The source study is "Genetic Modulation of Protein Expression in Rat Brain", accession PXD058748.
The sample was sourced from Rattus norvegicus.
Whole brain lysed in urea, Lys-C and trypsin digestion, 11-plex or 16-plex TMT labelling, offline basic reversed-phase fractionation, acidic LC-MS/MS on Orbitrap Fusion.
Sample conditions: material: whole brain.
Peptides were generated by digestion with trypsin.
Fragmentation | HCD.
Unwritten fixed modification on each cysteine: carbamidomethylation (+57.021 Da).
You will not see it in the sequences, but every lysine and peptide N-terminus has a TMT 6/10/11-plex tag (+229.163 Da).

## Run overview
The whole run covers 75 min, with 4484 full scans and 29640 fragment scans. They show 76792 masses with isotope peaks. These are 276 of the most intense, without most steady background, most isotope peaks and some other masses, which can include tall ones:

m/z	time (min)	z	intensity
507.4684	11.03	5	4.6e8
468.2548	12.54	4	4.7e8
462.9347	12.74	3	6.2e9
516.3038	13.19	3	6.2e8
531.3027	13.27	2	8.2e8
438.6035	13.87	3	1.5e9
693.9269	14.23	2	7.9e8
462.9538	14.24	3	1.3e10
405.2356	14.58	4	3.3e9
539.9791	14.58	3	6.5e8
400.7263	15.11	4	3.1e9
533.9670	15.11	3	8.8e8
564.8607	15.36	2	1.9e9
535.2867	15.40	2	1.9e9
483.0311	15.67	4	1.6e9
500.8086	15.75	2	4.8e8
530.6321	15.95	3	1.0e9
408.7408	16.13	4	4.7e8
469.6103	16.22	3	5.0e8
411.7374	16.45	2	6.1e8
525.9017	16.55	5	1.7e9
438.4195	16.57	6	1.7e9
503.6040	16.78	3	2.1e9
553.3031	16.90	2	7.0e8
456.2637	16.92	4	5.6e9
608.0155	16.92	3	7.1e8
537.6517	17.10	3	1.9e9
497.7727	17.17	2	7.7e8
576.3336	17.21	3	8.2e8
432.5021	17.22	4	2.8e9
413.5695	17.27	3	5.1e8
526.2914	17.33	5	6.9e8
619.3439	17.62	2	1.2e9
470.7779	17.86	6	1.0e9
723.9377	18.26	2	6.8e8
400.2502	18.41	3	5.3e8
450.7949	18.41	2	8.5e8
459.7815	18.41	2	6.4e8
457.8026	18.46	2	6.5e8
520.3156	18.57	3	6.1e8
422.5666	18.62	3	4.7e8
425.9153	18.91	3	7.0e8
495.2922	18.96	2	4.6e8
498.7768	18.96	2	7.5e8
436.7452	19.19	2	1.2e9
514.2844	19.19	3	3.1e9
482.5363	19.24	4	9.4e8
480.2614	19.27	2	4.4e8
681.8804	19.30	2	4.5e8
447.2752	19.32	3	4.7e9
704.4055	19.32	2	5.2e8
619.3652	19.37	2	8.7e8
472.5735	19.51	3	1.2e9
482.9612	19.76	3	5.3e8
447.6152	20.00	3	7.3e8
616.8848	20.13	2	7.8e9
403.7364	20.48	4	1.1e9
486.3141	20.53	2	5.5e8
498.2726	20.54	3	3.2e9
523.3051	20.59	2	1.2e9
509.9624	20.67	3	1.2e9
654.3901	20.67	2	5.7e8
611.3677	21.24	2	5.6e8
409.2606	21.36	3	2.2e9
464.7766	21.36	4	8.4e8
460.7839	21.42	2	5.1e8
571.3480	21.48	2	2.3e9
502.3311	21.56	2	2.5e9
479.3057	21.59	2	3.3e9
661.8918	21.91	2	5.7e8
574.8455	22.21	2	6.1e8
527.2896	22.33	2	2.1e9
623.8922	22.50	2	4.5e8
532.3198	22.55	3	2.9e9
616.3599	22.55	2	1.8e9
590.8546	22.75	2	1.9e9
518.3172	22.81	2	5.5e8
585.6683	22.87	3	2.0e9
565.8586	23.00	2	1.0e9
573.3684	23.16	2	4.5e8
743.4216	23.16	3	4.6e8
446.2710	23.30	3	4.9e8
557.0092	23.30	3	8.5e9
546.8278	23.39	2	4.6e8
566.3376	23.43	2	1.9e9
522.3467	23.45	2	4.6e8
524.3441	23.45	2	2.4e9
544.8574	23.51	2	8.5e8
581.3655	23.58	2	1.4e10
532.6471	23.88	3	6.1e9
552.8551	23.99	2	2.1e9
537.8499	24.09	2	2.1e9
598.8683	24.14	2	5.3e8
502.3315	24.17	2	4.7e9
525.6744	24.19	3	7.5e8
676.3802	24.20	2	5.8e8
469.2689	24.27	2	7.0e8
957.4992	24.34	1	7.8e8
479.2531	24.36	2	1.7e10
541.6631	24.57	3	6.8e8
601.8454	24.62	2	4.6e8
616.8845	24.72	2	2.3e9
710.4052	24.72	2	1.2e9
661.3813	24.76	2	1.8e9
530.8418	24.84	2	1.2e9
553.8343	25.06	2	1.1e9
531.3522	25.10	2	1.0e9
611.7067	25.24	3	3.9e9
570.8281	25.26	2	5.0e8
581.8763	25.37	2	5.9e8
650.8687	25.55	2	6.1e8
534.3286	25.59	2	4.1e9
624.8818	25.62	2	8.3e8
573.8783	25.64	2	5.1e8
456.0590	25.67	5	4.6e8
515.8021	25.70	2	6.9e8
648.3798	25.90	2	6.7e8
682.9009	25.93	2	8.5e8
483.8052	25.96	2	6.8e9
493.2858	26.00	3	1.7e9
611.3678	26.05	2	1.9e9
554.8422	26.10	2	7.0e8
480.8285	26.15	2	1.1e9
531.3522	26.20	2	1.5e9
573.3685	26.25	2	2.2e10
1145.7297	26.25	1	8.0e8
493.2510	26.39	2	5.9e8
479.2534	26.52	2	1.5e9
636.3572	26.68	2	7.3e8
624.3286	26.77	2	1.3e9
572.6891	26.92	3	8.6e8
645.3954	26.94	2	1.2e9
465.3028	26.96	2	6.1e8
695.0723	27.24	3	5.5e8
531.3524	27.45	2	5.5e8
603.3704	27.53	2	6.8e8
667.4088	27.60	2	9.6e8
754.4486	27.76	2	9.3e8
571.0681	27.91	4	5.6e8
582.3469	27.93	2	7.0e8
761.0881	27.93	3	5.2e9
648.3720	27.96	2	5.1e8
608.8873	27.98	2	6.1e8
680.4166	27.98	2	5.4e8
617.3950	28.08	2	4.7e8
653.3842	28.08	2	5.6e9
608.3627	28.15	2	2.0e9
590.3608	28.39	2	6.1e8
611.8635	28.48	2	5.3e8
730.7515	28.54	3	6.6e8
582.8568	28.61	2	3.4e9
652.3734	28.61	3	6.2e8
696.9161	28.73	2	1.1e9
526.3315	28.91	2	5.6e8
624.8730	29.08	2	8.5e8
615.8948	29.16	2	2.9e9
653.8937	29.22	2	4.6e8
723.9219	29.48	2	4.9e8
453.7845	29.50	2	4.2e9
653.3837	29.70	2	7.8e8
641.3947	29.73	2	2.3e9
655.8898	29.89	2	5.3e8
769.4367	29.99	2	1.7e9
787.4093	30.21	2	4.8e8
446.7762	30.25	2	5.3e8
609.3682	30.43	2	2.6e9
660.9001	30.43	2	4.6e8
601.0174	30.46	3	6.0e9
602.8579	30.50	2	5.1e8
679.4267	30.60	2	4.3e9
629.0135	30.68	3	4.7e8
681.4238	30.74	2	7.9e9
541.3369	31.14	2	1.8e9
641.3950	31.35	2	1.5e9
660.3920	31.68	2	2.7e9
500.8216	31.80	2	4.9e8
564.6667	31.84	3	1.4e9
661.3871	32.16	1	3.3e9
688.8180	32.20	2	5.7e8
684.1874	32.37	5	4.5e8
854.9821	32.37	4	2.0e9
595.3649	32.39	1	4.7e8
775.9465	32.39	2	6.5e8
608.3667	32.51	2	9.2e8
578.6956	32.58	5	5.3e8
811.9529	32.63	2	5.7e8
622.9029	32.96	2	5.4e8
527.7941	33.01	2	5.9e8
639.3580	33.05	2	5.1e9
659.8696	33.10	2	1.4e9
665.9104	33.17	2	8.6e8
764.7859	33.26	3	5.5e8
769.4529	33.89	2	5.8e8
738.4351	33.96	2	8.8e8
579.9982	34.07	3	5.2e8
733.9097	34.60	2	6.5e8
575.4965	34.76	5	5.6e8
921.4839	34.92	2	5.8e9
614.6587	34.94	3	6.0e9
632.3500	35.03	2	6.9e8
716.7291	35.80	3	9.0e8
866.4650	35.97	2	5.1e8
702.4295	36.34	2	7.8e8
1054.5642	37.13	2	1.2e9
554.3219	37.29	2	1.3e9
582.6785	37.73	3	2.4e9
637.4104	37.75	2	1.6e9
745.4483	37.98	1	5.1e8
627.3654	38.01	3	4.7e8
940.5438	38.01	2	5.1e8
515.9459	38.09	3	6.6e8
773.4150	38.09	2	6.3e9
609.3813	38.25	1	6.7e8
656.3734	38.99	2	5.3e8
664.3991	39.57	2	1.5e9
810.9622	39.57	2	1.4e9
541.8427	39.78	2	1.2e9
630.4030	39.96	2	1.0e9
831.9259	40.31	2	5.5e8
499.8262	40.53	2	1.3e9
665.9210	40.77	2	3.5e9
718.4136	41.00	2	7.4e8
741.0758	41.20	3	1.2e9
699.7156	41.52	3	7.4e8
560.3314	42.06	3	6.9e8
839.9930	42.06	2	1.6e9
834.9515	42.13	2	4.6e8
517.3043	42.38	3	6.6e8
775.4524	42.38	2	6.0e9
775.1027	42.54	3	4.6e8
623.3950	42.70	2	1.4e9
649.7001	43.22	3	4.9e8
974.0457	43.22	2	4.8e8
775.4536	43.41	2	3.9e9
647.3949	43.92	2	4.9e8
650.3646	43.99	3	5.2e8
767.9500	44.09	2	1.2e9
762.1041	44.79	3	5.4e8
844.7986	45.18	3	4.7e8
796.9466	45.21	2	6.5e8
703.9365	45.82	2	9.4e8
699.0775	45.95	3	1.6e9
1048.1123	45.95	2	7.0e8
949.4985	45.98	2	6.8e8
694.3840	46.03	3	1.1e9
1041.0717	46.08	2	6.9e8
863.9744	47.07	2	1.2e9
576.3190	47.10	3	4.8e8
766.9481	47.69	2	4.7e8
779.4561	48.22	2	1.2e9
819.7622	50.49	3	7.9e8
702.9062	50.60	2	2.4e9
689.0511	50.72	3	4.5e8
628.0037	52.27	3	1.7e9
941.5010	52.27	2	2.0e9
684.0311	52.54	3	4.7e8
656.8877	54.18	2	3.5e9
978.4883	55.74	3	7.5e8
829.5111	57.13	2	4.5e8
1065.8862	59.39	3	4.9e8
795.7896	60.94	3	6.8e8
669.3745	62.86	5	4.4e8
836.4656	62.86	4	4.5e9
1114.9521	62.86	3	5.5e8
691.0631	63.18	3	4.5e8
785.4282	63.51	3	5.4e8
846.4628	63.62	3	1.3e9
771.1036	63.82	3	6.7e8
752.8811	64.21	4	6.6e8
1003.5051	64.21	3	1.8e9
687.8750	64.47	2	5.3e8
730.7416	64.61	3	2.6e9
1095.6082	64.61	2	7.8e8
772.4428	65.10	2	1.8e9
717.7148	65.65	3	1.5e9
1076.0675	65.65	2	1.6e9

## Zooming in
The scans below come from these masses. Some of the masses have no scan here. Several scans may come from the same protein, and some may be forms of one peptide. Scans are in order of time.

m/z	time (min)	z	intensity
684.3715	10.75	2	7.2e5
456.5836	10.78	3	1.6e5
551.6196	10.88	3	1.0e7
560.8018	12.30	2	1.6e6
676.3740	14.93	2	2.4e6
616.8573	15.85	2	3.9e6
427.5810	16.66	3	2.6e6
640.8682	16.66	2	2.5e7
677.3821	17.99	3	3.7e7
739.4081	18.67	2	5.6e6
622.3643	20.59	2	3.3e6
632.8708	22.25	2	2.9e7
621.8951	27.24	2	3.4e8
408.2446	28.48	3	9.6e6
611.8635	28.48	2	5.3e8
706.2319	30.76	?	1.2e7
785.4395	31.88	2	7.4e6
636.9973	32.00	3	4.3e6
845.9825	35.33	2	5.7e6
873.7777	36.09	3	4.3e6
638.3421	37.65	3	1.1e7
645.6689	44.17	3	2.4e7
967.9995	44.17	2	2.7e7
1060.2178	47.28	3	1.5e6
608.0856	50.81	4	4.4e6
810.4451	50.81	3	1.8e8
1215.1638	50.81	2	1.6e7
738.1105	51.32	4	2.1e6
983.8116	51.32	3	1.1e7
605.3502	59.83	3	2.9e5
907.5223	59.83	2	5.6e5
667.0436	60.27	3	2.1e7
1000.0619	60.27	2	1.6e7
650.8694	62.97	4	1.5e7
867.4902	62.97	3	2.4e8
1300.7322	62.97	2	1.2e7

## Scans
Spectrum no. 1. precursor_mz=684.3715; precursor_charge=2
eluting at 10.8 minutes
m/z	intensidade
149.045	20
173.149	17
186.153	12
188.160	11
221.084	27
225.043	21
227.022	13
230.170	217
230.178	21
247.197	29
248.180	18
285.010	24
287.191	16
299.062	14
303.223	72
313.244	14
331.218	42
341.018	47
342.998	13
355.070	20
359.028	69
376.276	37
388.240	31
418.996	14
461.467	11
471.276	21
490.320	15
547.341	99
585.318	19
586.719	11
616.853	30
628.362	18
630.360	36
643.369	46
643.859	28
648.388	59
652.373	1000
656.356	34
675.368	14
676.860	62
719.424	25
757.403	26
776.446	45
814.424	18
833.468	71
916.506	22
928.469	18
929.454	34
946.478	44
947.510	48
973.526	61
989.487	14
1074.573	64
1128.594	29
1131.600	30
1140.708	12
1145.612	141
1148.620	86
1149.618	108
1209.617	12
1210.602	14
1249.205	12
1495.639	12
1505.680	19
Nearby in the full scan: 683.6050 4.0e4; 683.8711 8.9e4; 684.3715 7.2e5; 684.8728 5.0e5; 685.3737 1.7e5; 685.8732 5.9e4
Best candidate: TGM(+15.99)GGATGNK (0.99)
Peak annotations: {"whole tag": 230.17, "a1": 303.22, "b1": 331.22, "y1": 376.28, "b2": 388.24, "b3-CH4SO": 471.28, "y2": 490.32, "y3": 547.34, "b5-CH4SO": 585.32, "y4": 648.39, "p-CH4SO 2+": 652.37, "b6-CH4SO": 656.36, "p-H2O 2+": 675.37, "y5": 719.42, "b7-CH4SO": 757.40, "y6": 776.45, "b8-CH4SO": 814.42, "y7": 833.47, "y8-CH4SO": 916.51, "b9-CH4SO": 928.47, "y9-CH4SO": 973.53}

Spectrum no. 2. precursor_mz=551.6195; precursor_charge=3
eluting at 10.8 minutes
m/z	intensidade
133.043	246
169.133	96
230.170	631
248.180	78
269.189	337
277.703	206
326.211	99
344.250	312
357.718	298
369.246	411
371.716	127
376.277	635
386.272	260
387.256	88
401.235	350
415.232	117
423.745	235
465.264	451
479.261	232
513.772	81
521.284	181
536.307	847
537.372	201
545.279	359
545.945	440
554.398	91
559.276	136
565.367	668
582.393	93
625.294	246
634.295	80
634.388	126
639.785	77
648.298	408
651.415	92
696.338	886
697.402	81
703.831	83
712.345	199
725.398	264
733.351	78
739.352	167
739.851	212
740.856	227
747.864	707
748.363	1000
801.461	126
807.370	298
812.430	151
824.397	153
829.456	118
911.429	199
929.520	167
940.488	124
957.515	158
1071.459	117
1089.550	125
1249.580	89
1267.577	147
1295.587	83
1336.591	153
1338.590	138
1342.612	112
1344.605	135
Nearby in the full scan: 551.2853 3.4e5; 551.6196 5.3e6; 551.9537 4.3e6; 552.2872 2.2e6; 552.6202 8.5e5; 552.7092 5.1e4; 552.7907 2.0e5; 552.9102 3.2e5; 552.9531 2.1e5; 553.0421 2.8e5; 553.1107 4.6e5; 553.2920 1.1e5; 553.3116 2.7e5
Best candidate: RPVCSQCCK (0.99)
Peak annotations: {"immonium C(cam)": 133.04, "whole tag": 230.17, "b4 2+": 371.72, "y1": 376.28, "b1": 386.27, "b5 2+": 415.23, "b6 2+": 479.26, "y2": 536.31, "p-NH3 3+": 545.95, "a3": 554.40, "b7 2+": 559.28, "b3-NH3": 565.37, "b3": 582.39, "y8-H2O 2+": 625.29, "y8 2+": 634.30, "y3": 696.34, "b4-NH3": 725.40, "a5": 801.46, "y4-NH3": 807.37, "b5-NH3": 812.43, "y4": 824.40, "b5": 829.46, "y5": 911.43, "a6": 929.52, "b6-NH3": 940.49, "b6": 957.52, "y6": 1071.46, "y8-H2O": 1249.58, "y8": 1267.58}

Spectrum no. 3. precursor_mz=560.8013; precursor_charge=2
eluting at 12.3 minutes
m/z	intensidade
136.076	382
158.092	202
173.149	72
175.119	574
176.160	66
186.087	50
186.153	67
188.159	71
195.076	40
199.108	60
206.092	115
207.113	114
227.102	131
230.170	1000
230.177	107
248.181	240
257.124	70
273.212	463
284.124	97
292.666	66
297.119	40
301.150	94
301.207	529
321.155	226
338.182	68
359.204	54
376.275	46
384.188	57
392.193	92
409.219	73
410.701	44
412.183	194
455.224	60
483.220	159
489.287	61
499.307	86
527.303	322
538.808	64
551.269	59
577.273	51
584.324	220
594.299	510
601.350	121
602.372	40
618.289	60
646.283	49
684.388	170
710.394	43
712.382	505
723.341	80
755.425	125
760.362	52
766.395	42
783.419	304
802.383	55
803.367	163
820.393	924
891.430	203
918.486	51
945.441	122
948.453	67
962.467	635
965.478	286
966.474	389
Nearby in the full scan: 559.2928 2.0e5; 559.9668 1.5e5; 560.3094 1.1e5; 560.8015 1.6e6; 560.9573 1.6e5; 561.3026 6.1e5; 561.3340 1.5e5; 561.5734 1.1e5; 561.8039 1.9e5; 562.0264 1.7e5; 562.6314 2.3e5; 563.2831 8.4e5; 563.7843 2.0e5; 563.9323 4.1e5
Best candidate: APEGQAYR (0.99)
Peak annotations: {"immonium Y": 136.08, "y1-NH3": 158.09, "y1": 175.12, "internal-GQ": 186.09, "internal-PE-CO": 199.11, "internal-PE": 227.10, "whole tag": 230.17, "internal-GQA": 257.12, "a1": 273.21, "internal-PEG": 284.12, "b1": 301.21, "y2-NH3": 321.16, "y2": 338.18, "y3-NH3": 392.19, "y3": 409.22, "y7 2+": 410.70, "internal-PEGQ": 412.18, "internal-PEGQA": 483.22, "a3": 499.31, "b3": 527.30, "y5-NH3": 577.27, "b4": 584.32, "y5": 594.30, "internal-PEGQAY": 646.28, "a5": 684.39, "b5": 712.38, "y6": 723.34, "a6": 755.43, "b6-NH3": 766.40, "b6": 783.42, "y7-H2O": 802.38, "y7-NH3": 803.37, "y7": 820.39}

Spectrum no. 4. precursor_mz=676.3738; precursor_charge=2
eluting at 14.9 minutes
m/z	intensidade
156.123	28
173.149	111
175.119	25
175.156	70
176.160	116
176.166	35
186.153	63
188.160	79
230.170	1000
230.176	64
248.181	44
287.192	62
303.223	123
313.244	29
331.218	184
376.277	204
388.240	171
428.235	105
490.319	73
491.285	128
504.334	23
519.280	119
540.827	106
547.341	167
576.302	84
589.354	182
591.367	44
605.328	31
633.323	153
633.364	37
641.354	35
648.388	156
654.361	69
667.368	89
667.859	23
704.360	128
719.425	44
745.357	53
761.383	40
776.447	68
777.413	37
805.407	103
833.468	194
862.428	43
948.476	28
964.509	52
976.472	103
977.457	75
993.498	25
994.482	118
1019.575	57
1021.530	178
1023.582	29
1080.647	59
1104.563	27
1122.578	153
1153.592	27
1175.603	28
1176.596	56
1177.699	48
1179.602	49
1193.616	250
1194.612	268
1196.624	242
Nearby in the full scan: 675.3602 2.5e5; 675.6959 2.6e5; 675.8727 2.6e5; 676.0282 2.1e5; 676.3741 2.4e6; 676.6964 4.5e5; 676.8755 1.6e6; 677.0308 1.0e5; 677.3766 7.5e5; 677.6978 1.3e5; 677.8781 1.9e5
Relative to scan 1, the neutral mass is about 16.00 Da lighter. Recurring here: that scan's b2, y1, y2, y3, y4, y5, y6 and y7.
Best candidate: TGMGGATGNK (0.99)
Peak annotations: {"whole tag": 230.17, "a1": 303.22, "b1": 331.22, "y1": 376.28, "b2": 388.24, "y2": 490.32, "a3": 491.29, "b3": 519.28, "y3": 547.34, "b4": 576.30, "a5": 605.33, "b5": 633.32, "y4": 648.39, "p-H2O 2+": 667.37, "p-NH3 2+": 667.86, "b6": 704.36, "y5": 719.43, "y6": 776.45, "a7": 777.41, "b7": 805.41, "y7": 833.47, "b8": 862.43, "a9": 948.48, "y8": 964.51, "b9": 976.47, "y9": 1021.53}

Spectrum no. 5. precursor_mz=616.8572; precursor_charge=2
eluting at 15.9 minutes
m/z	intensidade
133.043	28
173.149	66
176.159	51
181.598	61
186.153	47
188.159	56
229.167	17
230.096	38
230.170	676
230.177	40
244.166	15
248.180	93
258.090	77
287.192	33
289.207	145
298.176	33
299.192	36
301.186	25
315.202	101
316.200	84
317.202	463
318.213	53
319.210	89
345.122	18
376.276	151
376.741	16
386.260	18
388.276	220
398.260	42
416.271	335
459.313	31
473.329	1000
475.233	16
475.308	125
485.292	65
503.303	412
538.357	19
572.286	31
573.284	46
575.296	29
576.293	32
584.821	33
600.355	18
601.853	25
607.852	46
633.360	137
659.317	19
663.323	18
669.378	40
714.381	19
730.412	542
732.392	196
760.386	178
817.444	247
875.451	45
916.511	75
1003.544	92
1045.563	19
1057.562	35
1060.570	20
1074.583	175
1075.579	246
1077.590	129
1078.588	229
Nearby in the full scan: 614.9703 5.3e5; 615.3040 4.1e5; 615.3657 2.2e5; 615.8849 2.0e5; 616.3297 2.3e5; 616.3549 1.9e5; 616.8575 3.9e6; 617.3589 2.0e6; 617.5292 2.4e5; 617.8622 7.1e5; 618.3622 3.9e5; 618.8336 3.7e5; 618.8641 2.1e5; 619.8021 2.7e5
Best candidate: SVSPCPK (0.99)
Peak annotations: {"immonium C(cam)": 133.04, "internal-PC-CO": 230.10, "whole tag": 230.17, "internal-PC": 258.09, "a1": 289.21, "b1": 317.20, "internal-SPC": 345.12, "y1": 376.28, "a2": 388.28, "b2-H2O": 398.26, "b2": 416.27, "y2": 473.33, "a3": 475.31, "b3-H2O": 485.29, "b3": 503.30, "b4": 600.36, "p-H2O 2+": 607.85, "y3": 633.36, "y4": 730.41, "a5": 732.39, "b5": 760.39, "y5": 817.44, "y6": 916.51}

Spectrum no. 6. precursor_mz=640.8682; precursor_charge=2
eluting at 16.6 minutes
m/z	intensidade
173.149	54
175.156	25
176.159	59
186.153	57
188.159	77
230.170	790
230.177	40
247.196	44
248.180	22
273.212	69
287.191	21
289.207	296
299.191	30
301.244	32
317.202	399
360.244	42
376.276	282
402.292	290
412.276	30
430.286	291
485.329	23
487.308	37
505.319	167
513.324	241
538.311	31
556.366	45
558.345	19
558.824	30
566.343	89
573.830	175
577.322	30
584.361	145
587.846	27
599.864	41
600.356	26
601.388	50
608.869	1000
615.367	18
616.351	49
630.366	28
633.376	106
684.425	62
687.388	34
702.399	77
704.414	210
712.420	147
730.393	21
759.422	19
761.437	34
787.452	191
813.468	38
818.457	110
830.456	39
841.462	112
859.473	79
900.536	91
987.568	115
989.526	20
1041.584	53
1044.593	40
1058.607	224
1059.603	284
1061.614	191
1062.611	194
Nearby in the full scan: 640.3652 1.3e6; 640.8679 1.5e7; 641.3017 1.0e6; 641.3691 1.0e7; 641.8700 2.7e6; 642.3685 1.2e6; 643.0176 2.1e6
Best candidate: SLM(+15.99)AQEK (0.99)
Peak annotations: {"whole tag": 230.17, "a1": 289.21, "b1": 317.20, "y1": 376.28, "a2": 402.29, "b2-H2O": 412.28, "b2": 430.29, "y2-H2O": 487.31, "y2": 505.32, "b3-CH4SO": 513.32, "b3": 577.32, "b4-CH4SO": 584.36, "p-CH4SO 2+": 608.87, "y3-H2O": 615.37, "y3-NH3": 616.35, "y3": 633.38, "y4-NH3": 687.39, "y4": 704.41, "b5-CH4SO": 712.42, "y5-CH4SO": 787.45, "b6-CH4SO": 841.46, "y6-CH4SO": 900.54}

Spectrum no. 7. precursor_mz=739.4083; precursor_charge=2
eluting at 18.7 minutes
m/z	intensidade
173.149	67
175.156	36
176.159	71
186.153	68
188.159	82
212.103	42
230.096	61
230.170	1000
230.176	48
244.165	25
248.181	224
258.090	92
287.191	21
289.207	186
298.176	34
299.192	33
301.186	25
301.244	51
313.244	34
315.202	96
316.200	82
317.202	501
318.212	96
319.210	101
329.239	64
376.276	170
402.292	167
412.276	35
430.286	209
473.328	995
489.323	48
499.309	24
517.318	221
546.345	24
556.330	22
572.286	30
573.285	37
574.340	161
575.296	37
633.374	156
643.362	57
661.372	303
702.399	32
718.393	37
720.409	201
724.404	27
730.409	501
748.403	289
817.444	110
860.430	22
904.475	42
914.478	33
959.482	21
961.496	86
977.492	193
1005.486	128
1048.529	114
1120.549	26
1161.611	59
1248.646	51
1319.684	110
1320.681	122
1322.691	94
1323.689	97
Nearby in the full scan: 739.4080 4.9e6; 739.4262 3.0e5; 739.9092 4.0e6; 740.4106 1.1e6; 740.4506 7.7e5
Best candidate: SLSGSSPCPK (0.99)
Peak annotations: {"internal-PC-CO": 230.10, "whole tag": 230.17, "internal-PC": 258.09, "a1": 289.21, "b1": 317.20, "y1": 376.28, "a2": 402.29, "b2-H2O": 412.28, "b2": 430.29, "y2": 473.33, "a3": 489.32, "b3-H2O": 499.31, "b3": 517.32, "a4": 546.35, "b4-H2O": 556.33, "b4": 574.34, "a5": 633.37, "b5-H2O": 643.36, "b5": 661.37, "a6": 720.41, "y4": 730.41, "b6": 748.40, "y5": 817.44, "y6": 904.48, "y7": 961.50, "a8": 977.49, "b8": 1005.49, "y8": 1048.53, "y9": 1161.61}

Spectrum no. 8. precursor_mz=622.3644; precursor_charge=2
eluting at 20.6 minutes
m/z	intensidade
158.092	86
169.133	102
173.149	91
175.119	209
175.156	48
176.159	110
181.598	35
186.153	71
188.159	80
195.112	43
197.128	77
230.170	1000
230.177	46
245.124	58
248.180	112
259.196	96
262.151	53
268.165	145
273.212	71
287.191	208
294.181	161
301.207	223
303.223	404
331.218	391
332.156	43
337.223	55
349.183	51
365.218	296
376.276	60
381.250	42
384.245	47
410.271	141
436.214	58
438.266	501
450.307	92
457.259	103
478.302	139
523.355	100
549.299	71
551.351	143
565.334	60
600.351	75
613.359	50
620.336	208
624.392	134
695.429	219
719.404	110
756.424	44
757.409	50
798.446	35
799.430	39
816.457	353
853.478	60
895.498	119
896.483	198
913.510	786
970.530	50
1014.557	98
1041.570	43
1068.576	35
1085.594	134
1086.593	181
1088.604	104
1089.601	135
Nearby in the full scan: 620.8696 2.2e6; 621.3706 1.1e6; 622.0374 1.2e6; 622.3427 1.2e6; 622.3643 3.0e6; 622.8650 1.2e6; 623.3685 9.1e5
Best candidate: TPPVALSSSR (0.99)
Peak annotations: {"y1-NH3": 158.09, "internal-PV-CO": 169.13, "y1": 175.12, "internal-PP": 195.11, "internal-PV": 197.13, "whole tag": 230.17, "y2-NH3": 245.12, "y2": 262.15, "internal-PVA": 268.17, "internal-PPV": 294.18, "a1": 303.22, "b1": 331.22, "y3-NH3": 332.16, "y3": 349.18, "internal-PPVA": 365.22, "internal-PVAL": 381.25, "y4": 436.21, "y9 2+": 457.26, "internal-PPVAL": 478.30, "y5": 549.30, "internal-PPVALS": 565.33, "p-H2O 2+": 613.36, "y6": 620.34, "b4": 624.39, "b5": 695.43, "y7": 719.40, "y8-H2O": 798.45, "y8-NH3": 799.43, "y8": 816.46, "y9-H2O": 895.50, "y9-NH3": 896.48, "y9": 913.51}

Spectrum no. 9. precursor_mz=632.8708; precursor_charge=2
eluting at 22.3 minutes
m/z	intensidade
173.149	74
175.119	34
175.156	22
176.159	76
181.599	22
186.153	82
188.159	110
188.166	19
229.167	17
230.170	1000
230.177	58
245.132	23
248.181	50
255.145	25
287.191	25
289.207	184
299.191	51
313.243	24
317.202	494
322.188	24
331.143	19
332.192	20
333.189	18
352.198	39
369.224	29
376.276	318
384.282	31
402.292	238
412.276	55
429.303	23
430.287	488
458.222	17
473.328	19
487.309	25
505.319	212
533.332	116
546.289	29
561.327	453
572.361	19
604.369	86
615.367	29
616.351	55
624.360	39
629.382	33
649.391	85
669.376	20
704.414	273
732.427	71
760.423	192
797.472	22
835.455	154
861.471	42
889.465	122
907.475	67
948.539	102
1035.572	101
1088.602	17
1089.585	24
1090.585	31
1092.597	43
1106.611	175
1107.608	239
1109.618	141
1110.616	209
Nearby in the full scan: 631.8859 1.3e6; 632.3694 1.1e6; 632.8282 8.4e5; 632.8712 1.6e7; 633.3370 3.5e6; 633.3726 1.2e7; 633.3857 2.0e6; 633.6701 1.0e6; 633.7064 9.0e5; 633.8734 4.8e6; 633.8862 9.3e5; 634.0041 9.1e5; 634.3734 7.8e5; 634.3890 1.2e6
Compared with scan 6, the neutral mass is about 15.99 Da lighter. Shared peaks include scan 6's b1, b2, y1, y2 and y4. Shifted by that mass: scan 6's b3 to 561.33.
Best candidate: SLMAQEK (0.85); something else (0.15)
Peak annotations: {"whole tag": 230.17, "internal-LM": 245.13, "a1": 289.21, "b1": 317.20, "internal-MAQ": 331.14, "y1": 376.28, "a2": 402.29, "b2-H2O": 412.28, "b2": 430.29, "y2-H2O": 487.31, "y2": 505.32, "a3": 533.33, "b3": 561.33, "y3-H2O": 615.37, "y3-NH3": 616.35, "p-NH3 2+": 624.36, "y4": 704.41, "a5": 732.43, "b5": 760.42, "y5": 835.46, "a6": 861.47, "b6": 889.47, "y6": 948.54}

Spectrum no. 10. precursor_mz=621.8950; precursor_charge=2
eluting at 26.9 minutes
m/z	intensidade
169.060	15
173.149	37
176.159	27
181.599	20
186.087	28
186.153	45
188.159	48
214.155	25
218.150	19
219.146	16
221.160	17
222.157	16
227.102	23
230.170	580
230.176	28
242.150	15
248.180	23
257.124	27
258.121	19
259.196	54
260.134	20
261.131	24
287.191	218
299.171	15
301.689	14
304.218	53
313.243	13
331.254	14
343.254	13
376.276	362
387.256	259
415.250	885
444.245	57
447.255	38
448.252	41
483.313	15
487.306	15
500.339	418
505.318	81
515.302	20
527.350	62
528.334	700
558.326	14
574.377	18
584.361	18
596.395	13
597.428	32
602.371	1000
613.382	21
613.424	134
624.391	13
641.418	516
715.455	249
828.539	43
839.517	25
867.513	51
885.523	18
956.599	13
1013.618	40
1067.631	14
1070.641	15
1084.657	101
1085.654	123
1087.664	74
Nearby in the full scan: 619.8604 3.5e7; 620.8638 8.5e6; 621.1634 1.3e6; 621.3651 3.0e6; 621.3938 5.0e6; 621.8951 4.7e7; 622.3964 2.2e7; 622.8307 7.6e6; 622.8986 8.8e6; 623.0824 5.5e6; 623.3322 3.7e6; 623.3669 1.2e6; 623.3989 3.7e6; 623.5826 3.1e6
Best candidate: GQILPEK (0.99)
Peak annotations: {"internal-QI-CO": 214.16, "internal-PE": 227.10, "whole tag": 230.17, "internal-QI": 242.15, "a1": 259.20, "b1": 287.19, "y1": 376.28, "a2": 387.26, "b2": 415.25, "y2-H2O": 487.31, "a3": 500.34, "y2": 505.32, "b3": 528.33, "y3-H2O": 584.36, "y3": 602.37, "p-NH3 2+": 613.38, "a4": 613.42, "b4-NH3": 624.39, "b4": 641.42, "y4": 715.46, "y5": 828.54, "a6": 839.52, "b6": 867.51, "y6": 956.60}

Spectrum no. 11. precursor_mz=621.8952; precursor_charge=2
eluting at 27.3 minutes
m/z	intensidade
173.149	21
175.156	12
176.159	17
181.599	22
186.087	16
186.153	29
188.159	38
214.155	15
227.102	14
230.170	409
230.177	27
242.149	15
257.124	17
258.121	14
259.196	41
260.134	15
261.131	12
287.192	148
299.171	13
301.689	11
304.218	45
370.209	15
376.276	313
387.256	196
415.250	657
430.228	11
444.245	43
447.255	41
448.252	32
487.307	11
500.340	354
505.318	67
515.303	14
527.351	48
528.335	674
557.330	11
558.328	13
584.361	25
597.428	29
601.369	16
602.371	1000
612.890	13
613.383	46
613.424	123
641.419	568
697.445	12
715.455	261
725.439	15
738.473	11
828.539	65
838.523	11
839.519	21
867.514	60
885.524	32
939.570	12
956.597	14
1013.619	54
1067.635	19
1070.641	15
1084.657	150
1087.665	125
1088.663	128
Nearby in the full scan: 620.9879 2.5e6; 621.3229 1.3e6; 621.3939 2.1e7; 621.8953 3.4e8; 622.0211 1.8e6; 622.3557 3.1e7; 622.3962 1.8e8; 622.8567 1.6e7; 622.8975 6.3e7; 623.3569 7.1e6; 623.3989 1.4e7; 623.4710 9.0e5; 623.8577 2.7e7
Same precursor as scan 10 and at about the same time. The peaks in common include that scan's b4, b6, y1, y2, y3, y4, y5 and y6.
Best candidate: GQILPEK (0.99)
Peak annotations: {"internal-QI-CO": 214.16, "internal-PE": 227.10, "whole tag": 230.17, "internal-QI": 242.15, "a1": 259.20, "b1": 287.19, "y1": 376.28, "a2": 387.26, "b2": 415.25, "y2-H2O": 487.31, "a3": 500.34, "y2": 505.32, "b3": 528.34, "y3-H2O": 584.36, "y3": 602.37, "p-H2O 2+": 612.89, "p-NH3 2+": 613.38, "a4": 613.42, "b4": 641.42, "y4-H2O": 697.45, "y4": 715.46, "b5": 738.47, "y5": 828.54, "a6": 839.52, "b6": 867.51, "y6-NH3": 939.57, "y6": 956.60}

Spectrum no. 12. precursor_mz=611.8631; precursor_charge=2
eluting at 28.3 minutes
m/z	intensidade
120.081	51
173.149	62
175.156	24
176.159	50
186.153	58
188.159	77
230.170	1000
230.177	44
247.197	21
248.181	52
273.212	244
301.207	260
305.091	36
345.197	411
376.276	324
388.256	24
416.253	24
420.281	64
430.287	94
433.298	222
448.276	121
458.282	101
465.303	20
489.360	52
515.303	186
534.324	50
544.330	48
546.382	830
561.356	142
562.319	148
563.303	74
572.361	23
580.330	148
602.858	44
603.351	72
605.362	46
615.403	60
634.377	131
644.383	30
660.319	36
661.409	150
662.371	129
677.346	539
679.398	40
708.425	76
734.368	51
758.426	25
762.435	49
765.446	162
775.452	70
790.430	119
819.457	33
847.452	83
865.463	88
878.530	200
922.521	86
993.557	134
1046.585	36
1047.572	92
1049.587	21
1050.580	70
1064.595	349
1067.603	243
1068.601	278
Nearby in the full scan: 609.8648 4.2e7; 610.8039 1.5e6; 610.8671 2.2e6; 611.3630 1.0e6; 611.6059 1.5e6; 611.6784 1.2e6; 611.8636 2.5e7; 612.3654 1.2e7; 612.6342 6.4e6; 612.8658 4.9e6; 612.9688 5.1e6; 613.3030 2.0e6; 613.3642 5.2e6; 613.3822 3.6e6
Best candidate: DLGFQGK (0.99)
Peak annotations: {"immonium F": 120.08, "whole tag": 230.17, "b1": 345.20, "y1": 376.28, "a2": 430.29, "y2": 433.30, "b2": 458.28, "b3": 515.30, "y3-NH3": 544.33, "y3": 561.36, "p-H2O 2+": 602.86, "p-NH3 2+": 603.35, "a4": 634.38, "b4": 662.37, "y4": 708.43, "a5": 762.44, "y5": 765.45, "b5": 790.43, "a6": 819.46, "b6": 847.45, "y6": 878.53}

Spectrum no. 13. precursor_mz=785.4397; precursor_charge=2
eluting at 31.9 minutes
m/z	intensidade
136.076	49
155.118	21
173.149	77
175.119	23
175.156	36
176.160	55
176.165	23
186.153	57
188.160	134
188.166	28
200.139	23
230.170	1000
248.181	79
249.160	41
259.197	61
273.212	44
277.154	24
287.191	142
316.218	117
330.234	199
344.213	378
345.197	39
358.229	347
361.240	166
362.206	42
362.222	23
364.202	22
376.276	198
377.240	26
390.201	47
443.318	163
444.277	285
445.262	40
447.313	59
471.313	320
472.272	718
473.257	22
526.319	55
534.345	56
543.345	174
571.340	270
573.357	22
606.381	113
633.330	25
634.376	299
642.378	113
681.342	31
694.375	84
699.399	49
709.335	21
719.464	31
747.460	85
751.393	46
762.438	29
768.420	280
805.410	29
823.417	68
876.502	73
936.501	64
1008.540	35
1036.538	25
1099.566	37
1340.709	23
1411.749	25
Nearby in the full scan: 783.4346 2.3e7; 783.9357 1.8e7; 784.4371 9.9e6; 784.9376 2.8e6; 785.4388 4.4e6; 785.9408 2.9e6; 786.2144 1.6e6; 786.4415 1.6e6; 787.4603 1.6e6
Best candidate: GALYLECSAK (0.99)
Peak annotations: {"immonium Y": 136.08, "whole tag": 230.17, "a1": 259.20, "b1": 287.19, "a2": 330.23, "b2": 358.23, "y1": 376.28, "a3": 443.32, "y2": 447.31, "b3": 471.31, "y3": 534.35, "a4": 606.38, "b4": 634.38, "y4": 694.38, "a5": 719.46, "b5": 747.46, "y5-H2O": 805.41, "y5": 823.42, "b6": 876.50, "y6": 936.50, "a7": 1008.54, "b7": 1036.54, "y7": 1099.57}

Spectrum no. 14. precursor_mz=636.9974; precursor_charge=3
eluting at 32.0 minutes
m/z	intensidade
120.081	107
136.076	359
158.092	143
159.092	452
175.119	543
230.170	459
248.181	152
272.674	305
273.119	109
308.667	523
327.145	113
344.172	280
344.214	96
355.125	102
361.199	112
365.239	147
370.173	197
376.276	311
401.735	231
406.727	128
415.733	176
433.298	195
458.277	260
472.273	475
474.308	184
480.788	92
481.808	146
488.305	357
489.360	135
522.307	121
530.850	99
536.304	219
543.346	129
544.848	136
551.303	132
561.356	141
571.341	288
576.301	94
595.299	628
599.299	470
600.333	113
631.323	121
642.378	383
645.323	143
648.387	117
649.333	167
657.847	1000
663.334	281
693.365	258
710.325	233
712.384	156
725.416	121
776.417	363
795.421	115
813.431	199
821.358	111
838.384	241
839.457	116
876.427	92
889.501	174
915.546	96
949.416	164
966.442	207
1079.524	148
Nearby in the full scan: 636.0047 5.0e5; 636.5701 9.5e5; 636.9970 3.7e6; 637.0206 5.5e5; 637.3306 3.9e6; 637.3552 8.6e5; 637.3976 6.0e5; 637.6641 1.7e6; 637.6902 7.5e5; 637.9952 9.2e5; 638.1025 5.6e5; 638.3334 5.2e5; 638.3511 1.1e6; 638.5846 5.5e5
Best candidate: DRDITLQQDAYWR (0.99)
Peak annotations: {"immonium Y": 136.08, "y1-NH3": 158.09, "immonium W": 159.09, "y1": 175.12, "whole tag": 230.17, "b3 2+": 308.67, "y2-NH3": 344.17, "y2": 361.20, "b5-H2O 2+": 406.73, "b5 2+": 415.73, "b6 2+": 472.27, "b7 2+": 536.30, "y4": 595.30, "b3-NH3": 599.30, "b8 2+": 600.33, "p-NH3 3+": 631.32, "b9-NH3 2+": 649.33, "b9 2+": 657.85, "b10 2+": 693.37, "y5": 710.33, "b4-NH3": 712.38, "b5-NH3": 813.43, "y6-NH3": 821.36, "y6": 838.38, "y7-NH3": 949.42, "y7": 966.44, "y8": 1079.52}

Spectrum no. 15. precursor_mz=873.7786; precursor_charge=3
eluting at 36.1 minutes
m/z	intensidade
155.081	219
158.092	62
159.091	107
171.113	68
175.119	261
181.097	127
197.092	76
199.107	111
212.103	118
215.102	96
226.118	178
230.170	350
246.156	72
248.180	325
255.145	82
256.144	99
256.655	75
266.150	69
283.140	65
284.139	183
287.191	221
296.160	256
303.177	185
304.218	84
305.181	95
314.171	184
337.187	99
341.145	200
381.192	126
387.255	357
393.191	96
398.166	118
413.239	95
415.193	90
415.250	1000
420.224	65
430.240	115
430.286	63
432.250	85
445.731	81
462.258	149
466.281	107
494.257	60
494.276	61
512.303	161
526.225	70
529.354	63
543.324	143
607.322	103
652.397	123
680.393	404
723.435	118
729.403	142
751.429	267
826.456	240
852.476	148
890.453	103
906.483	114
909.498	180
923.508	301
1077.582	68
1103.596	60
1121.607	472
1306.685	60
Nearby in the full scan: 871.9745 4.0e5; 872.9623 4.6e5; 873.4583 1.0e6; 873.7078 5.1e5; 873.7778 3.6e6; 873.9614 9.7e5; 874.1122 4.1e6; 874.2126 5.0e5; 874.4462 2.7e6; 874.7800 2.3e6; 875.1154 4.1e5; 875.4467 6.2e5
Best candidate: GQPPAATGPGADGQPTPPWITM(+15.99)AR (0.99)
Peak annotations: {"y1-NH3": 158.09, "immonium W": 159.09, "y1": 175.12, "internal-GPG": 212.10, "internal-PGA": 226.12, "whole tag": 230.17, "y2": 246.16, "internal-PPA": 266.15, "internal-GQP": 283.14, "b1": 287.19, "internal-PTP": 296.16, "internal-PPAA": 337.19, "internal-PGAD": 341.15, "internal-PPW": 381.19, "a2": 387.26, "y3": 393.19, "internal-DGQP": 398.17, "b2": 415.25, "y4-CH4SO": 430.24, "y7 2+": 445.73, "y8-CH4SO 2+": 462.26, "y8 2+": 494.26, "internal-PPWI": 494.28, "b3": 512.30, "internal-PGADGQ": 526.23, "y5-CH4SO": 543.32, "y5": 607.32, "a5": 652.40, "b5": 680.39, "a6": 723.44, "y6-CH4SO": 729.40, "b6": 751.43, "y7-CH4SO": 826.46, "b7": 852.48, "y7": 890.45, "b8": 909.50, "y8-CH4SO": 923.51, "y10-CH4SO": 1121.61, "y12-CH4SO": 1306.69}

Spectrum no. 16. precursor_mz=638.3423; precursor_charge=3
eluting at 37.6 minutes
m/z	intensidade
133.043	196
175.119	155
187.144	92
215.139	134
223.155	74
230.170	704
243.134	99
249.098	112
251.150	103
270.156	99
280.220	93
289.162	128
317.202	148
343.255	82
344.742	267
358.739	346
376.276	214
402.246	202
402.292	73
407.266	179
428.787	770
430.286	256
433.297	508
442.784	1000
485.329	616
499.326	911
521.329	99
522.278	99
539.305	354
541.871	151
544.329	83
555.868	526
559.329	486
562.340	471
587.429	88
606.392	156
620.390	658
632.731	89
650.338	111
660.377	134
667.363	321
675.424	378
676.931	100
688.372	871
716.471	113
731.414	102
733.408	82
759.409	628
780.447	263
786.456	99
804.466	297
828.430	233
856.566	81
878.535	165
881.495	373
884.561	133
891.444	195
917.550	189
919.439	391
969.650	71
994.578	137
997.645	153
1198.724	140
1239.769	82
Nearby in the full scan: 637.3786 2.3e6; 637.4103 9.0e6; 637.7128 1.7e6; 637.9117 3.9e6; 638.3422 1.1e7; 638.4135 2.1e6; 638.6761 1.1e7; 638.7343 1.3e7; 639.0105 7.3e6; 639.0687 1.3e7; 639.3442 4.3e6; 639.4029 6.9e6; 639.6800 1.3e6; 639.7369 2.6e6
Best candidate: SIEEACLTLQHLNR (0.99)
Peak annotations: {"immonium C(cam)": 133.04, "y1": 175.12, "whole tag": 230.17, "y4 2+": 270.16, "y2": 289.16, "b1": 317.20, "y3": 402.25, "a2": 402.29, "b2": 430.29, "y4-NH3": 522.28, "y4": 539.31, "b3": 559.33, "y5-NH3": 650.34, "a4": 660.38, "y5": 667.36, "b4": 688.37, "a5": 731.41, "b5": 759.41, "y6": 780.45, "y7": 881.50, "a6": 891.44, "b6": 919.44, "y8": 994.58}
Probably mixed in: KEPALLELEGK [z=3] - y1 376.28, y2 433.30, y3 562.34, y4 675.42, b2 716.47, y5 804.47, b4 884.56, y6 917.55, b5 997.65, y9 1198.72, b7 1239.77

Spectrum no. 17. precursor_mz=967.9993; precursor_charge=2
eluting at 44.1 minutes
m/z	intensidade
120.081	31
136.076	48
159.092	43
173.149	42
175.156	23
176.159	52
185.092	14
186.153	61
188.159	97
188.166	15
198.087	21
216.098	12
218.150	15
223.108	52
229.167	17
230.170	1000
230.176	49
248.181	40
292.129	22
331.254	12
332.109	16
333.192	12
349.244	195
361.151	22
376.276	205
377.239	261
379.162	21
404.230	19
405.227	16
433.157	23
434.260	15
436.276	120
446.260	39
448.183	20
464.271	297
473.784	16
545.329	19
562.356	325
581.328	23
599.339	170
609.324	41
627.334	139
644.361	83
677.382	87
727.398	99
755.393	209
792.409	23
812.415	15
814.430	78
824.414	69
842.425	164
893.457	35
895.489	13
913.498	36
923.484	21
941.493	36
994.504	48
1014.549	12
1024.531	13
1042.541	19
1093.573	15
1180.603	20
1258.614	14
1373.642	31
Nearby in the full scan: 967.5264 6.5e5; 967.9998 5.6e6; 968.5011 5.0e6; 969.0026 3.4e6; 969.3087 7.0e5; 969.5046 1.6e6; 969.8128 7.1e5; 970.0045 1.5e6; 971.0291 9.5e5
Best candidate: FSYQSVTTDDWK (0.99)
Peak annotations: {"immonium F": 120.08, "immonium Y": 136.08, "immonium W": 159.09, "internal-QS-H2O": 198.09, "internal-QS": 216.10, "whole tag": 230.17, "internal-YQ": 292.13, "internal-TDD": 332.11, "a1": 349.24, "internal-SYQ-H2O": 361.15, "y1": 376.28, "b1": 377.24, "internal-SYQ": 379.16, "internal-TTDD": 433.16, "a2": 436.28, "b2-H2O": 446.26, "b2": 464.27, "y2-NH3": 545.33, "y2": 562.36, "a3": 599.34, "b3-H2O": 609.32, "b3": 627.33, "y3": 677.38, "a4": 727.40, "b4": 755.39, "y4": 792.41, "a5": 814.43, "b5-H2O": 824.41, "b5": 842.43, "y5": 893.46, "a6": 913.50, "b6-H2O": 923.48, "b6": 941.49, "y6": 994.50, "a7": 1014.55, "b7-H2O": 1024.53, "b7": 1042.54, "y7": 1093.57, "y8": 1180.60, "b9": 1258.61, "b10": 1373.64}

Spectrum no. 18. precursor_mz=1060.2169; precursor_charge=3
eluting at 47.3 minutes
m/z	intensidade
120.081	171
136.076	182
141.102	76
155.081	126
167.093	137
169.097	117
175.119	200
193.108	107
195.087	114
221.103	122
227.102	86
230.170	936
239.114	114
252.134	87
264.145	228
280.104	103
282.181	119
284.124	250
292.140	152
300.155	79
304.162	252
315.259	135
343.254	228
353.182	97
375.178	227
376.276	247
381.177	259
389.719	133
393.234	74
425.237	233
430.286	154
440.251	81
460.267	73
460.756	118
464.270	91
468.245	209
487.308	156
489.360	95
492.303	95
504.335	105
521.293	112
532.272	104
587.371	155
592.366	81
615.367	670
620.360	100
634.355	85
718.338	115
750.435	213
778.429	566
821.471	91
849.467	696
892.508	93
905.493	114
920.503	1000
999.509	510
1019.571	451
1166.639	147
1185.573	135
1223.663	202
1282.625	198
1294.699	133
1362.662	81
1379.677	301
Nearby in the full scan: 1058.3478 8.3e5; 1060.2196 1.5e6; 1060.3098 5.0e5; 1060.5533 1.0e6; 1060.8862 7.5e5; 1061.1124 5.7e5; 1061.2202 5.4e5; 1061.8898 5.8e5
Best candidate: LSGQYAAVFGAPGHTLPPGEPALGEVEER (0.99)
Peak annotations: {"immonium F": 120.08, "immonium Y": 136.08, "internal-AP-CO": 141.10, "internal-PG": 155.08, "internal-GH-CO": 167.09, "internal-AP": 169.10, "y1": 175.12, "internal-GH": 195.09, "internal-HT-H2O": 221.10, "internal-EP": 227.10, "whole tag": 230.17, "internal-HT": 239.11, "internal-PPG": 252.13, "internal-PAL": 282.18, "internal-PGE": 284.12, "internal-PGH": 292.14, "internal-LGE": 300.16, "y2": 304.16, "a1": 315.26, "b1": 343.25, "internal-PPGE": 381.18, "b2": 430.29, "internal-PALGE": 468.25, "b3": 487.31, "y4": 532.27, "a4": 587.37, "b4": 615.37, "y6": 718.34, "a5": 750.44, "b5": 778.43, "a6": 821.47, "b6": 849.47, "a7": 892.51, "b7": 920.50, "y9": 999.51, "b8": 1019.57, "b9": 1166.64, "y11": 1185.57, "b10": 1223.66, "y12": 1282.63, "b11": 1294.70, "y13-NH3": 1362.66, "y13": 1379.68}

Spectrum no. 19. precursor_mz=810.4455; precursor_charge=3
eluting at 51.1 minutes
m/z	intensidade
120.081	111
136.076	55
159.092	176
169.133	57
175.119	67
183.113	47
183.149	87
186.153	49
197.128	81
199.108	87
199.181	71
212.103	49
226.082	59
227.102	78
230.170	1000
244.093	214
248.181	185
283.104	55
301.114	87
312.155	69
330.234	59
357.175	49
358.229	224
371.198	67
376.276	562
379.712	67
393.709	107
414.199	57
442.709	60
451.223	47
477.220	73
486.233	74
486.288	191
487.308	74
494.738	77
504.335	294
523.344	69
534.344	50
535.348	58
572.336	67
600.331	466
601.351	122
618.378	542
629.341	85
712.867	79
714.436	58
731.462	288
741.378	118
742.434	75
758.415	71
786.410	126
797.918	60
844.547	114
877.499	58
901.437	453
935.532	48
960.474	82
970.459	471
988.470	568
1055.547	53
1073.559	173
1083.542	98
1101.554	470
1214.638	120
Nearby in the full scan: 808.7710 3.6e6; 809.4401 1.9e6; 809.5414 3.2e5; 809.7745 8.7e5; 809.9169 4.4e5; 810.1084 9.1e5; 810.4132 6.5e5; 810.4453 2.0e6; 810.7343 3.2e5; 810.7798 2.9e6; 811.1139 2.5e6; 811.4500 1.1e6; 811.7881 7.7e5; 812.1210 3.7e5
Best candidate: QQNWDSLIAGDQLINQK (0.99)
Peak annotations: {"immonium W": 159.09, "whole tag": 230.17, "internal-DQ": 244.09, "internal-GDQ": 301.11, "a1": 330.23, "internal-DQL": 357.18, "b1": 358.23, "y1": 376.28, "internal-GDQL": 414.20, "b2": 486.29, "y2-NH3": 487.31, "y2": 504.34, "a3": 572.34, "b3": 600.33, "y3-NH3": 601.35, "y3": 618.38, "y4-NH3": 714.44, "y4": 731.46, "a4": 758.42, "b4": 786.41, "y5": 844.55, "b5": 901.44, "a6": 960.47, "b6-H2O": 970.46, "b6": 988.47, "a7": 1073.56, "b7-H2O": 1083.54, "b7": 1101.55, "b8": 1214.64}

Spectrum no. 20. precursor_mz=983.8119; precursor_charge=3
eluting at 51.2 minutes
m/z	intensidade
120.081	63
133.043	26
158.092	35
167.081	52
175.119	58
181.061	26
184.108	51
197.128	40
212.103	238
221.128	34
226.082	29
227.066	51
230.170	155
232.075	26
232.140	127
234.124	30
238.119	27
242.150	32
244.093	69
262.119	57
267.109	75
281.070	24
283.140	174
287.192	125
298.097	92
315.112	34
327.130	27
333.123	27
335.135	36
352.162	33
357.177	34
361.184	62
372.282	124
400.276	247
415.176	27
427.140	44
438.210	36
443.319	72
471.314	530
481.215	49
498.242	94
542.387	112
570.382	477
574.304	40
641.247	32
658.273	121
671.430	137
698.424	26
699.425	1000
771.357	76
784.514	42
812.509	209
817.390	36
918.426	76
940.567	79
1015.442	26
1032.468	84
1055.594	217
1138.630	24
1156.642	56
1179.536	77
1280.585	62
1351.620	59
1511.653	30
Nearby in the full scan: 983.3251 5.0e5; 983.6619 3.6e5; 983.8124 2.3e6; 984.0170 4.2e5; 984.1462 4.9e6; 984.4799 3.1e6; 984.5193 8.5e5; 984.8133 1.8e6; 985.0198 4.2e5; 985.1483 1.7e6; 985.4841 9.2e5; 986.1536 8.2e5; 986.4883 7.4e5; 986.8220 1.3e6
Best candidate: GIAVEIQDTPNACATFNFLCHEGR (0.99)
Peak annotations: {"immonium F": 120.08, "immonium C(cam)": 133.04, "y1-NH3": 158.09, "y1": 175.12, "internal-PN-CO": 184.11, "internal-PN": 212.10, "whole tag": 230.17, "internal-AC": 232.08, "y2": 232.14, "internal-FN-CO": 234.12, "internal-IQ": 242.15, "internal-QD": 244.09, "internal-FN": 262.12, "internal-HE": 267.11, "internal-PNA": 283.14, "b1": 287.19, "internal-CH": 298.10, "internal-CAT-H2O": 315.11, "internal-CAT": 333.12, "internal-IQD": 357.18, "y3": 361.18, "a2": 372.28, "b2": 400.28, "internal-CHE": 427.14, "a3": 443.32, "b3": 471.31, "y4-NH3": 481.22, "y4": 498.24, "a4": 542.39, "b4": 570.38, "y5-NH3": 641.25, "y5": 658.27, "a5": 671.43, "b5": 699.43, "y6": 771.36, "a6": 784.51, "b6": 812.51, "y7": 918.43, "b7": 940.57, "y8-NH3": 1015.44, "y8": 1032.47, "b8": 1055.59, "b9-H2O": 1138.63, "b9": 1156.64, "y9": 1179.54, "y10": 1280.59, "y11": 1351.62, "y12": 1511.65}

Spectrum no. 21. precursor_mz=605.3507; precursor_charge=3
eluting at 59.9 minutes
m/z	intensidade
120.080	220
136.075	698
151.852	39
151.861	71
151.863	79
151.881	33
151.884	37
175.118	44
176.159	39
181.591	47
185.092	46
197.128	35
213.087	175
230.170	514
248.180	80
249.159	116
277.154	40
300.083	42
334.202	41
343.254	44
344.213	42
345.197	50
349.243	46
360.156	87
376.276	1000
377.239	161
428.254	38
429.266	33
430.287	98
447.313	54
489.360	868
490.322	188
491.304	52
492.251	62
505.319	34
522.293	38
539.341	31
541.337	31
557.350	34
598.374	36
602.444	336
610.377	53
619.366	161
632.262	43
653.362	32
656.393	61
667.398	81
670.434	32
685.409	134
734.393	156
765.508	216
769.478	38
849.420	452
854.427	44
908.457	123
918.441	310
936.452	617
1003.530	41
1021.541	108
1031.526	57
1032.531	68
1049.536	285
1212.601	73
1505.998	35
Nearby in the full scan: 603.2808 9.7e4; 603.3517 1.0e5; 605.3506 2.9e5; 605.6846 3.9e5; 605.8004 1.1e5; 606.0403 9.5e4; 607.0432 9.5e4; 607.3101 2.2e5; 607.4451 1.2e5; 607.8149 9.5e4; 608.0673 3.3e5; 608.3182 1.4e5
Best candidate: FLEDDSLYLLK (0.99)
Peak annotations: {"immonium F": 120.08, "immonium Y": 136.08, "whole tag": 230.17, "internal-LY-CO": 249.16, "internal-LY": 277.15, "a1": 349.24, "y1": 376.28, "b1": 377.24, "y2": 489.36, "b2": 490.32, "y3": 602.44, "b3": 619.37, "b4": 734.39, "y4": 765.51, "b5": 849.42, "a6": 908.46, "b6-H2O": 918.44, "b6": 936.45, "a7": 1021.54, "b7-H2O": 1031.53, "b7-H2O 13C": 1032.53, "b7": 1049.54, "b8": 1212.60}

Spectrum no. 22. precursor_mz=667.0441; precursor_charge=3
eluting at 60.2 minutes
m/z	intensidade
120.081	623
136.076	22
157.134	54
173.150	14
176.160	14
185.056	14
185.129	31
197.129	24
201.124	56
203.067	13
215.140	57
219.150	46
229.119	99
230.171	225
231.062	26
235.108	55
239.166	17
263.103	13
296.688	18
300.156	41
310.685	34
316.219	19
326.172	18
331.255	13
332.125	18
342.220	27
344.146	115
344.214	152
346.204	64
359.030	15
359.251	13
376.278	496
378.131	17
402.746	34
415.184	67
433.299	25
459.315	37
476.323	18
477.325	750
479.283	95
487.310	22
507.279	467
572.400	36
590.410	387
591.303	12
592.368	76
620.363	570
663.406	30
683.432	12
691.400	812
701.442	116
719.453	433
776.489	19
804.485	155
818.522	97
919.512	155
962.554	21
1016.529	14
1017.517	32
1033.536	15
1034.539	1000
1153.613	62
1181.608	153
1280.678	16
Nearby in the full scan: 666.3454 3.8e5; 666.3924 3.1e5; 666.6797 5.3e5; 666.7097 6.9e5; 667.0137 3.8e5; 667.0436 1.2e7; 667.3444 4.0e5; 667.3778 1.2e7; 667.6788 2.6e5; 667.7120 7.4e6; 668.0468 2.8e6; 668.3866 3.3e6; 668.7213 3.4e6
Best candidate: NYIALDDFVELTK (0.99)
Peak annotations: {"immonium F": 120.08, "immonium Y": 136.08, "internal-IA-CO": 157.13, "internal-IA": 185.13, "internal-LT-H2O": 197.13, "internal-LD-CO": 201.12, "internal-DD-CO": 203.07, "internal-LT": 215.14, "internal-LD": 229.12, "whole tag": 230.17, "internal-DD": 231.06, "internal-DF-CO": 235.11, "y2 2+": 239.17, "internal-DF": 263.10, "internal-ALD": 300.16, "a1": 316.22, "internal-LDD": 344.15, "b1": 344.21, "y1-NH3": 359.25, "y1": 376.28, "internal-DDF": 378.13, "internal-ALDD": 415.18, "y2-H2O": 459.32, "y2": 477.33, "a2": 479.28, "b2": 507.28, "y3-H2O": 572.40, "y3": 590.41, "a3": 592.37, "b3": 620.36, "a4": 663.41, "b4": 691.40, "y4-H2O": 701.44, "y4": 719.45, "a5": 776.49, "b5": 804.49, "y5": 818.52, "b6": 919.51, "b7-H2O": 1016.53, "b7-NH3": 1017.52, "b7": 1034.54, "a8": 1153.61, "b8": 1181.61, "b9": 1280.68}

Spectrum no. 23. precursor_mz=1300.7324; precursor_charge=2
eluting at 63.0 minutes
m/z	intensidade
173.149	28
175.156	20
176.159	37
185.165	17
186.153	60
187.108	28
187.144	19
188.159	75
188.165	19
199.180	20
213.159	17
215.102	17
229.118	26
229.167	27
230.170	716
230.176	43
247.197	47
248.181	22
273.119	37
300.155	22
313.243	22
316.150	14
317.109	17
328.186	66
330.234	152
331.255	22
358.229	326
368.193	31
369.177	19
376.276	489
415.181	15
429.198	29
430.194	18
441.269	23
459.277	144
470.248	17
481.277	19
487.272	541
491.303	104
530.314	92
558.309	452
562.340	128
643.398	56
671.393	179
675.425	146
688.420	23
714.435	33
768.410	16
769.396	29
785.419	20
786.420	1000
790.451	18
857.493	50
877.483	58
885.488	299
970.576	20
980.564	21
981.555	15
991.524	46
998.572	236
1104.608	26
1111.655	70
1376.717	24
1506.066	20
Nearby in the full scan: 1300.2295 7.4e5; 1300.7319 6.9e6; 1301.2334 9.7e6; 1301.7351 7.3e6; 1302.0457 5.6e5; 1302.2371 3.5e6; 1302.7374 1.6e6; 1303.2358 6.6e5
Best candidate: QEAIDVLLLGNTLNSDLADK (0.99)
Peak annotations: {"internal-VL-CO": 185.17, "internal-DV-CO": 187.11, "internal-VL": 213.16, "internal-DV": 215.10, "internal-ID": 229.12, "whole tag": 230.17, "internal-GNT": 273.12, "internal-AID": 300.16, "internal-SDL": 316.15, "internal-NSD": 317.11, "internal-IDV": 328.19, "a1": 330.23, "b1": 358.23, "y1": 376.28, "internal-DLAD": 415.18, "internal-EAID": 429.20, "internal-LNSD": 430.19, "internal-IDVL": 441.27, "a2": 459.28, "b2-NH3": 470.25, "b2": 487.27, "y2": 491.30, "a3": 530.31, "b3": 558.31, "y3": 562.34, "a4": 643.40, "b4": 671.39, "y4": 675.43, "b5-H2O": 768.41, "b5-NH3": 769.40, "b5": 786.42, "y5": 790.45, "a6": 857.49, "y6": 877.48, "b6": 885.49, "a7": 970.58, "b7-H2O": 980.56, "b7-NH3": 981.56, "y7": 991.52, "b7": 998.57, "y8": 1104.61, "b8": 1111.66, "y11": 1376.72}

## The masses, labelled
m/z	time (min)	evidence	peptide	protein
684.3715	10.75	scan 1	TGM(+15.99)GGATGNK	Synj1
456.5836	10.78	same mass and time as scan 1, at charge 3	TGM(+15.99)GGATGNK	Synj1
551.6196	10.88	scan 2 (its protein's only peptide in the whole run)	RPVCSQCCK	Spire1 (rests on one peptide)
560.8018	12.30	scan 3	APEGQAYR	Myo18a
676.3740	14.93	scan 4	TGMGGATGNK	Synj1
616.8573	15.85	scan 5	SVSPCPK	Srrm2
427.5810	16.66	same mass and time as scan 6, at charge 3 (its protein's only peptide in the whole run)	SLM(+15.99)AQEK	Slc1a6 (rests on one peptide)
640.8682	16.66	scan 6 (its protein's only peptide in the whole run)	SLM(+15.99)AQEK	Slc1a6 (rests on one peptide)
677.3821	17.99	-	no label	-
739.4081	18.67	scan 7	SLSGSSPCPK	Srrm2
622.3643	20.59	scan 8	TPPVALSSSR	Srrm2
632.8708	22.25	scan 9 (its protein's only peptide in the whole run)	SLMAQEK	Slc1a6 (rests on one peptide)
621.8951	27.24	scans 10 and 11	GQILPEK	Map1a
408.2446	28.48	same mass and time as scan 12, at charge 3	DLGFQGK	Map1a
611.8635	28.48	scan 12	DLGFQGK	Map1a
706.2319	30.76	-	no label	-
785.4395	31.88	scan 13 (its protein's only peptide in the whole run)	GALYLECSAK	Rhof (rests on one peptide)
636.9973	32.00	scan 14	DRDITLQQDAYWR	Map1a
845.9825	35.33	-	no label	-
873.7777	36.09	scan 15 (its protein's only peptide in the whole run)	GQPPAATGPGADGQPTPPWITM(+15.99)AR	Cracdl (rests on one peptide)
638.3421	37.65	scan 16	SIEEACLTLQHLNR	Map1a
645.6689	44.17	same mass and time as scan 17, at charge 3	FSYQSVTTDDWK	Lta4h
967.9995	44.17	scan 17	FSYQSVTTDDWK	Lta4h
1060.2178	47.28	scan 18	LSGQYAAVFGAPGHTLPPGEPALGEVEER	Map1a
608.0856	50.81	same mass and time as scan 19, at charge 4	QQNWDSLIAGDQLINQK	Synj1
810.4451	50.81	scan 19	QQNWDSLIAGDQLINQK	Synj1
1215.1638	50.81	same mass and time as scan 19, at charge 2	QQNWDSLIAGDQLINQK	Synj1
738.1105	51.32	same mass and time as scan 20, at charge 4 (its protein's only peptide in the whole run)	GIAVEIQDTPNACATFNFLCHEGR	Ndufaf3 (rests on one peptide)
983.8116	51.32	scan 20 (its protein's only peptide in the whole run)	GIAVEIQDTPNACATFNFLCHEGR	Ndufaf3 (rests on one peptide)
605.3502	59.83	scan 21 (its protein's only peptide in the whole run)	FLEDDSLYLLK	Pgap3 (rests on one peptide)
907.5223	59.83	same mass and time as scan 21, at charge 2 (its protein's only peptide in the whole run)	FLEDDSLYLLK	Pgap3 (rests on one peptide)
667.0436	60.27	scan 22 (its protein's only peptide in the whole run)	NYIALDDFVELTK	Wfs1 (rests on one peptide)
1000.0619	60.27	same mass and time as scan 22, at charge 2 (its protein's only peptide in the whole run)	NYIALDDFVELTK	Wfs1 (rests on one peptide)
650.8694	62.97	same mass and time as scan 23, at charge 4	QEAIDVLLLGNTLNSDLADK	Synj1
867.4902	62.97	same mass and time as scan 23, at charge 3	QEAIDVLLLGNTLNSDLADK	Synj1
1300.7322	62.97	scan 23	QEAIDVLLLGNTLNSDLADK	Synj1

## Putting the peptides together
- Scans 1, 4, 19 and 23: 3 peptides of Synaptojanin-1 (Synj1, Q62910). These scans cover residues 473-492, 660-669 and 748-764 of its 1574 residues.
- Scans 5, 7 and 8: 3 peptides of Serine/arginine repetitive matrix 2 (Srrm2, A0A8I6A2Y2). These scans cover residues 772-781, 925-931 and 2060-2069 of its 2707 residues.
- Scans 10, 11, 12, 14, 16 and 18: 5 peptides of Microtubule-associated protein 1A (Map1a, P34926). These scans cover residues 155-168, 701-707, 949-977, 1339-1345 and 1653-1665 of its 2774 residues.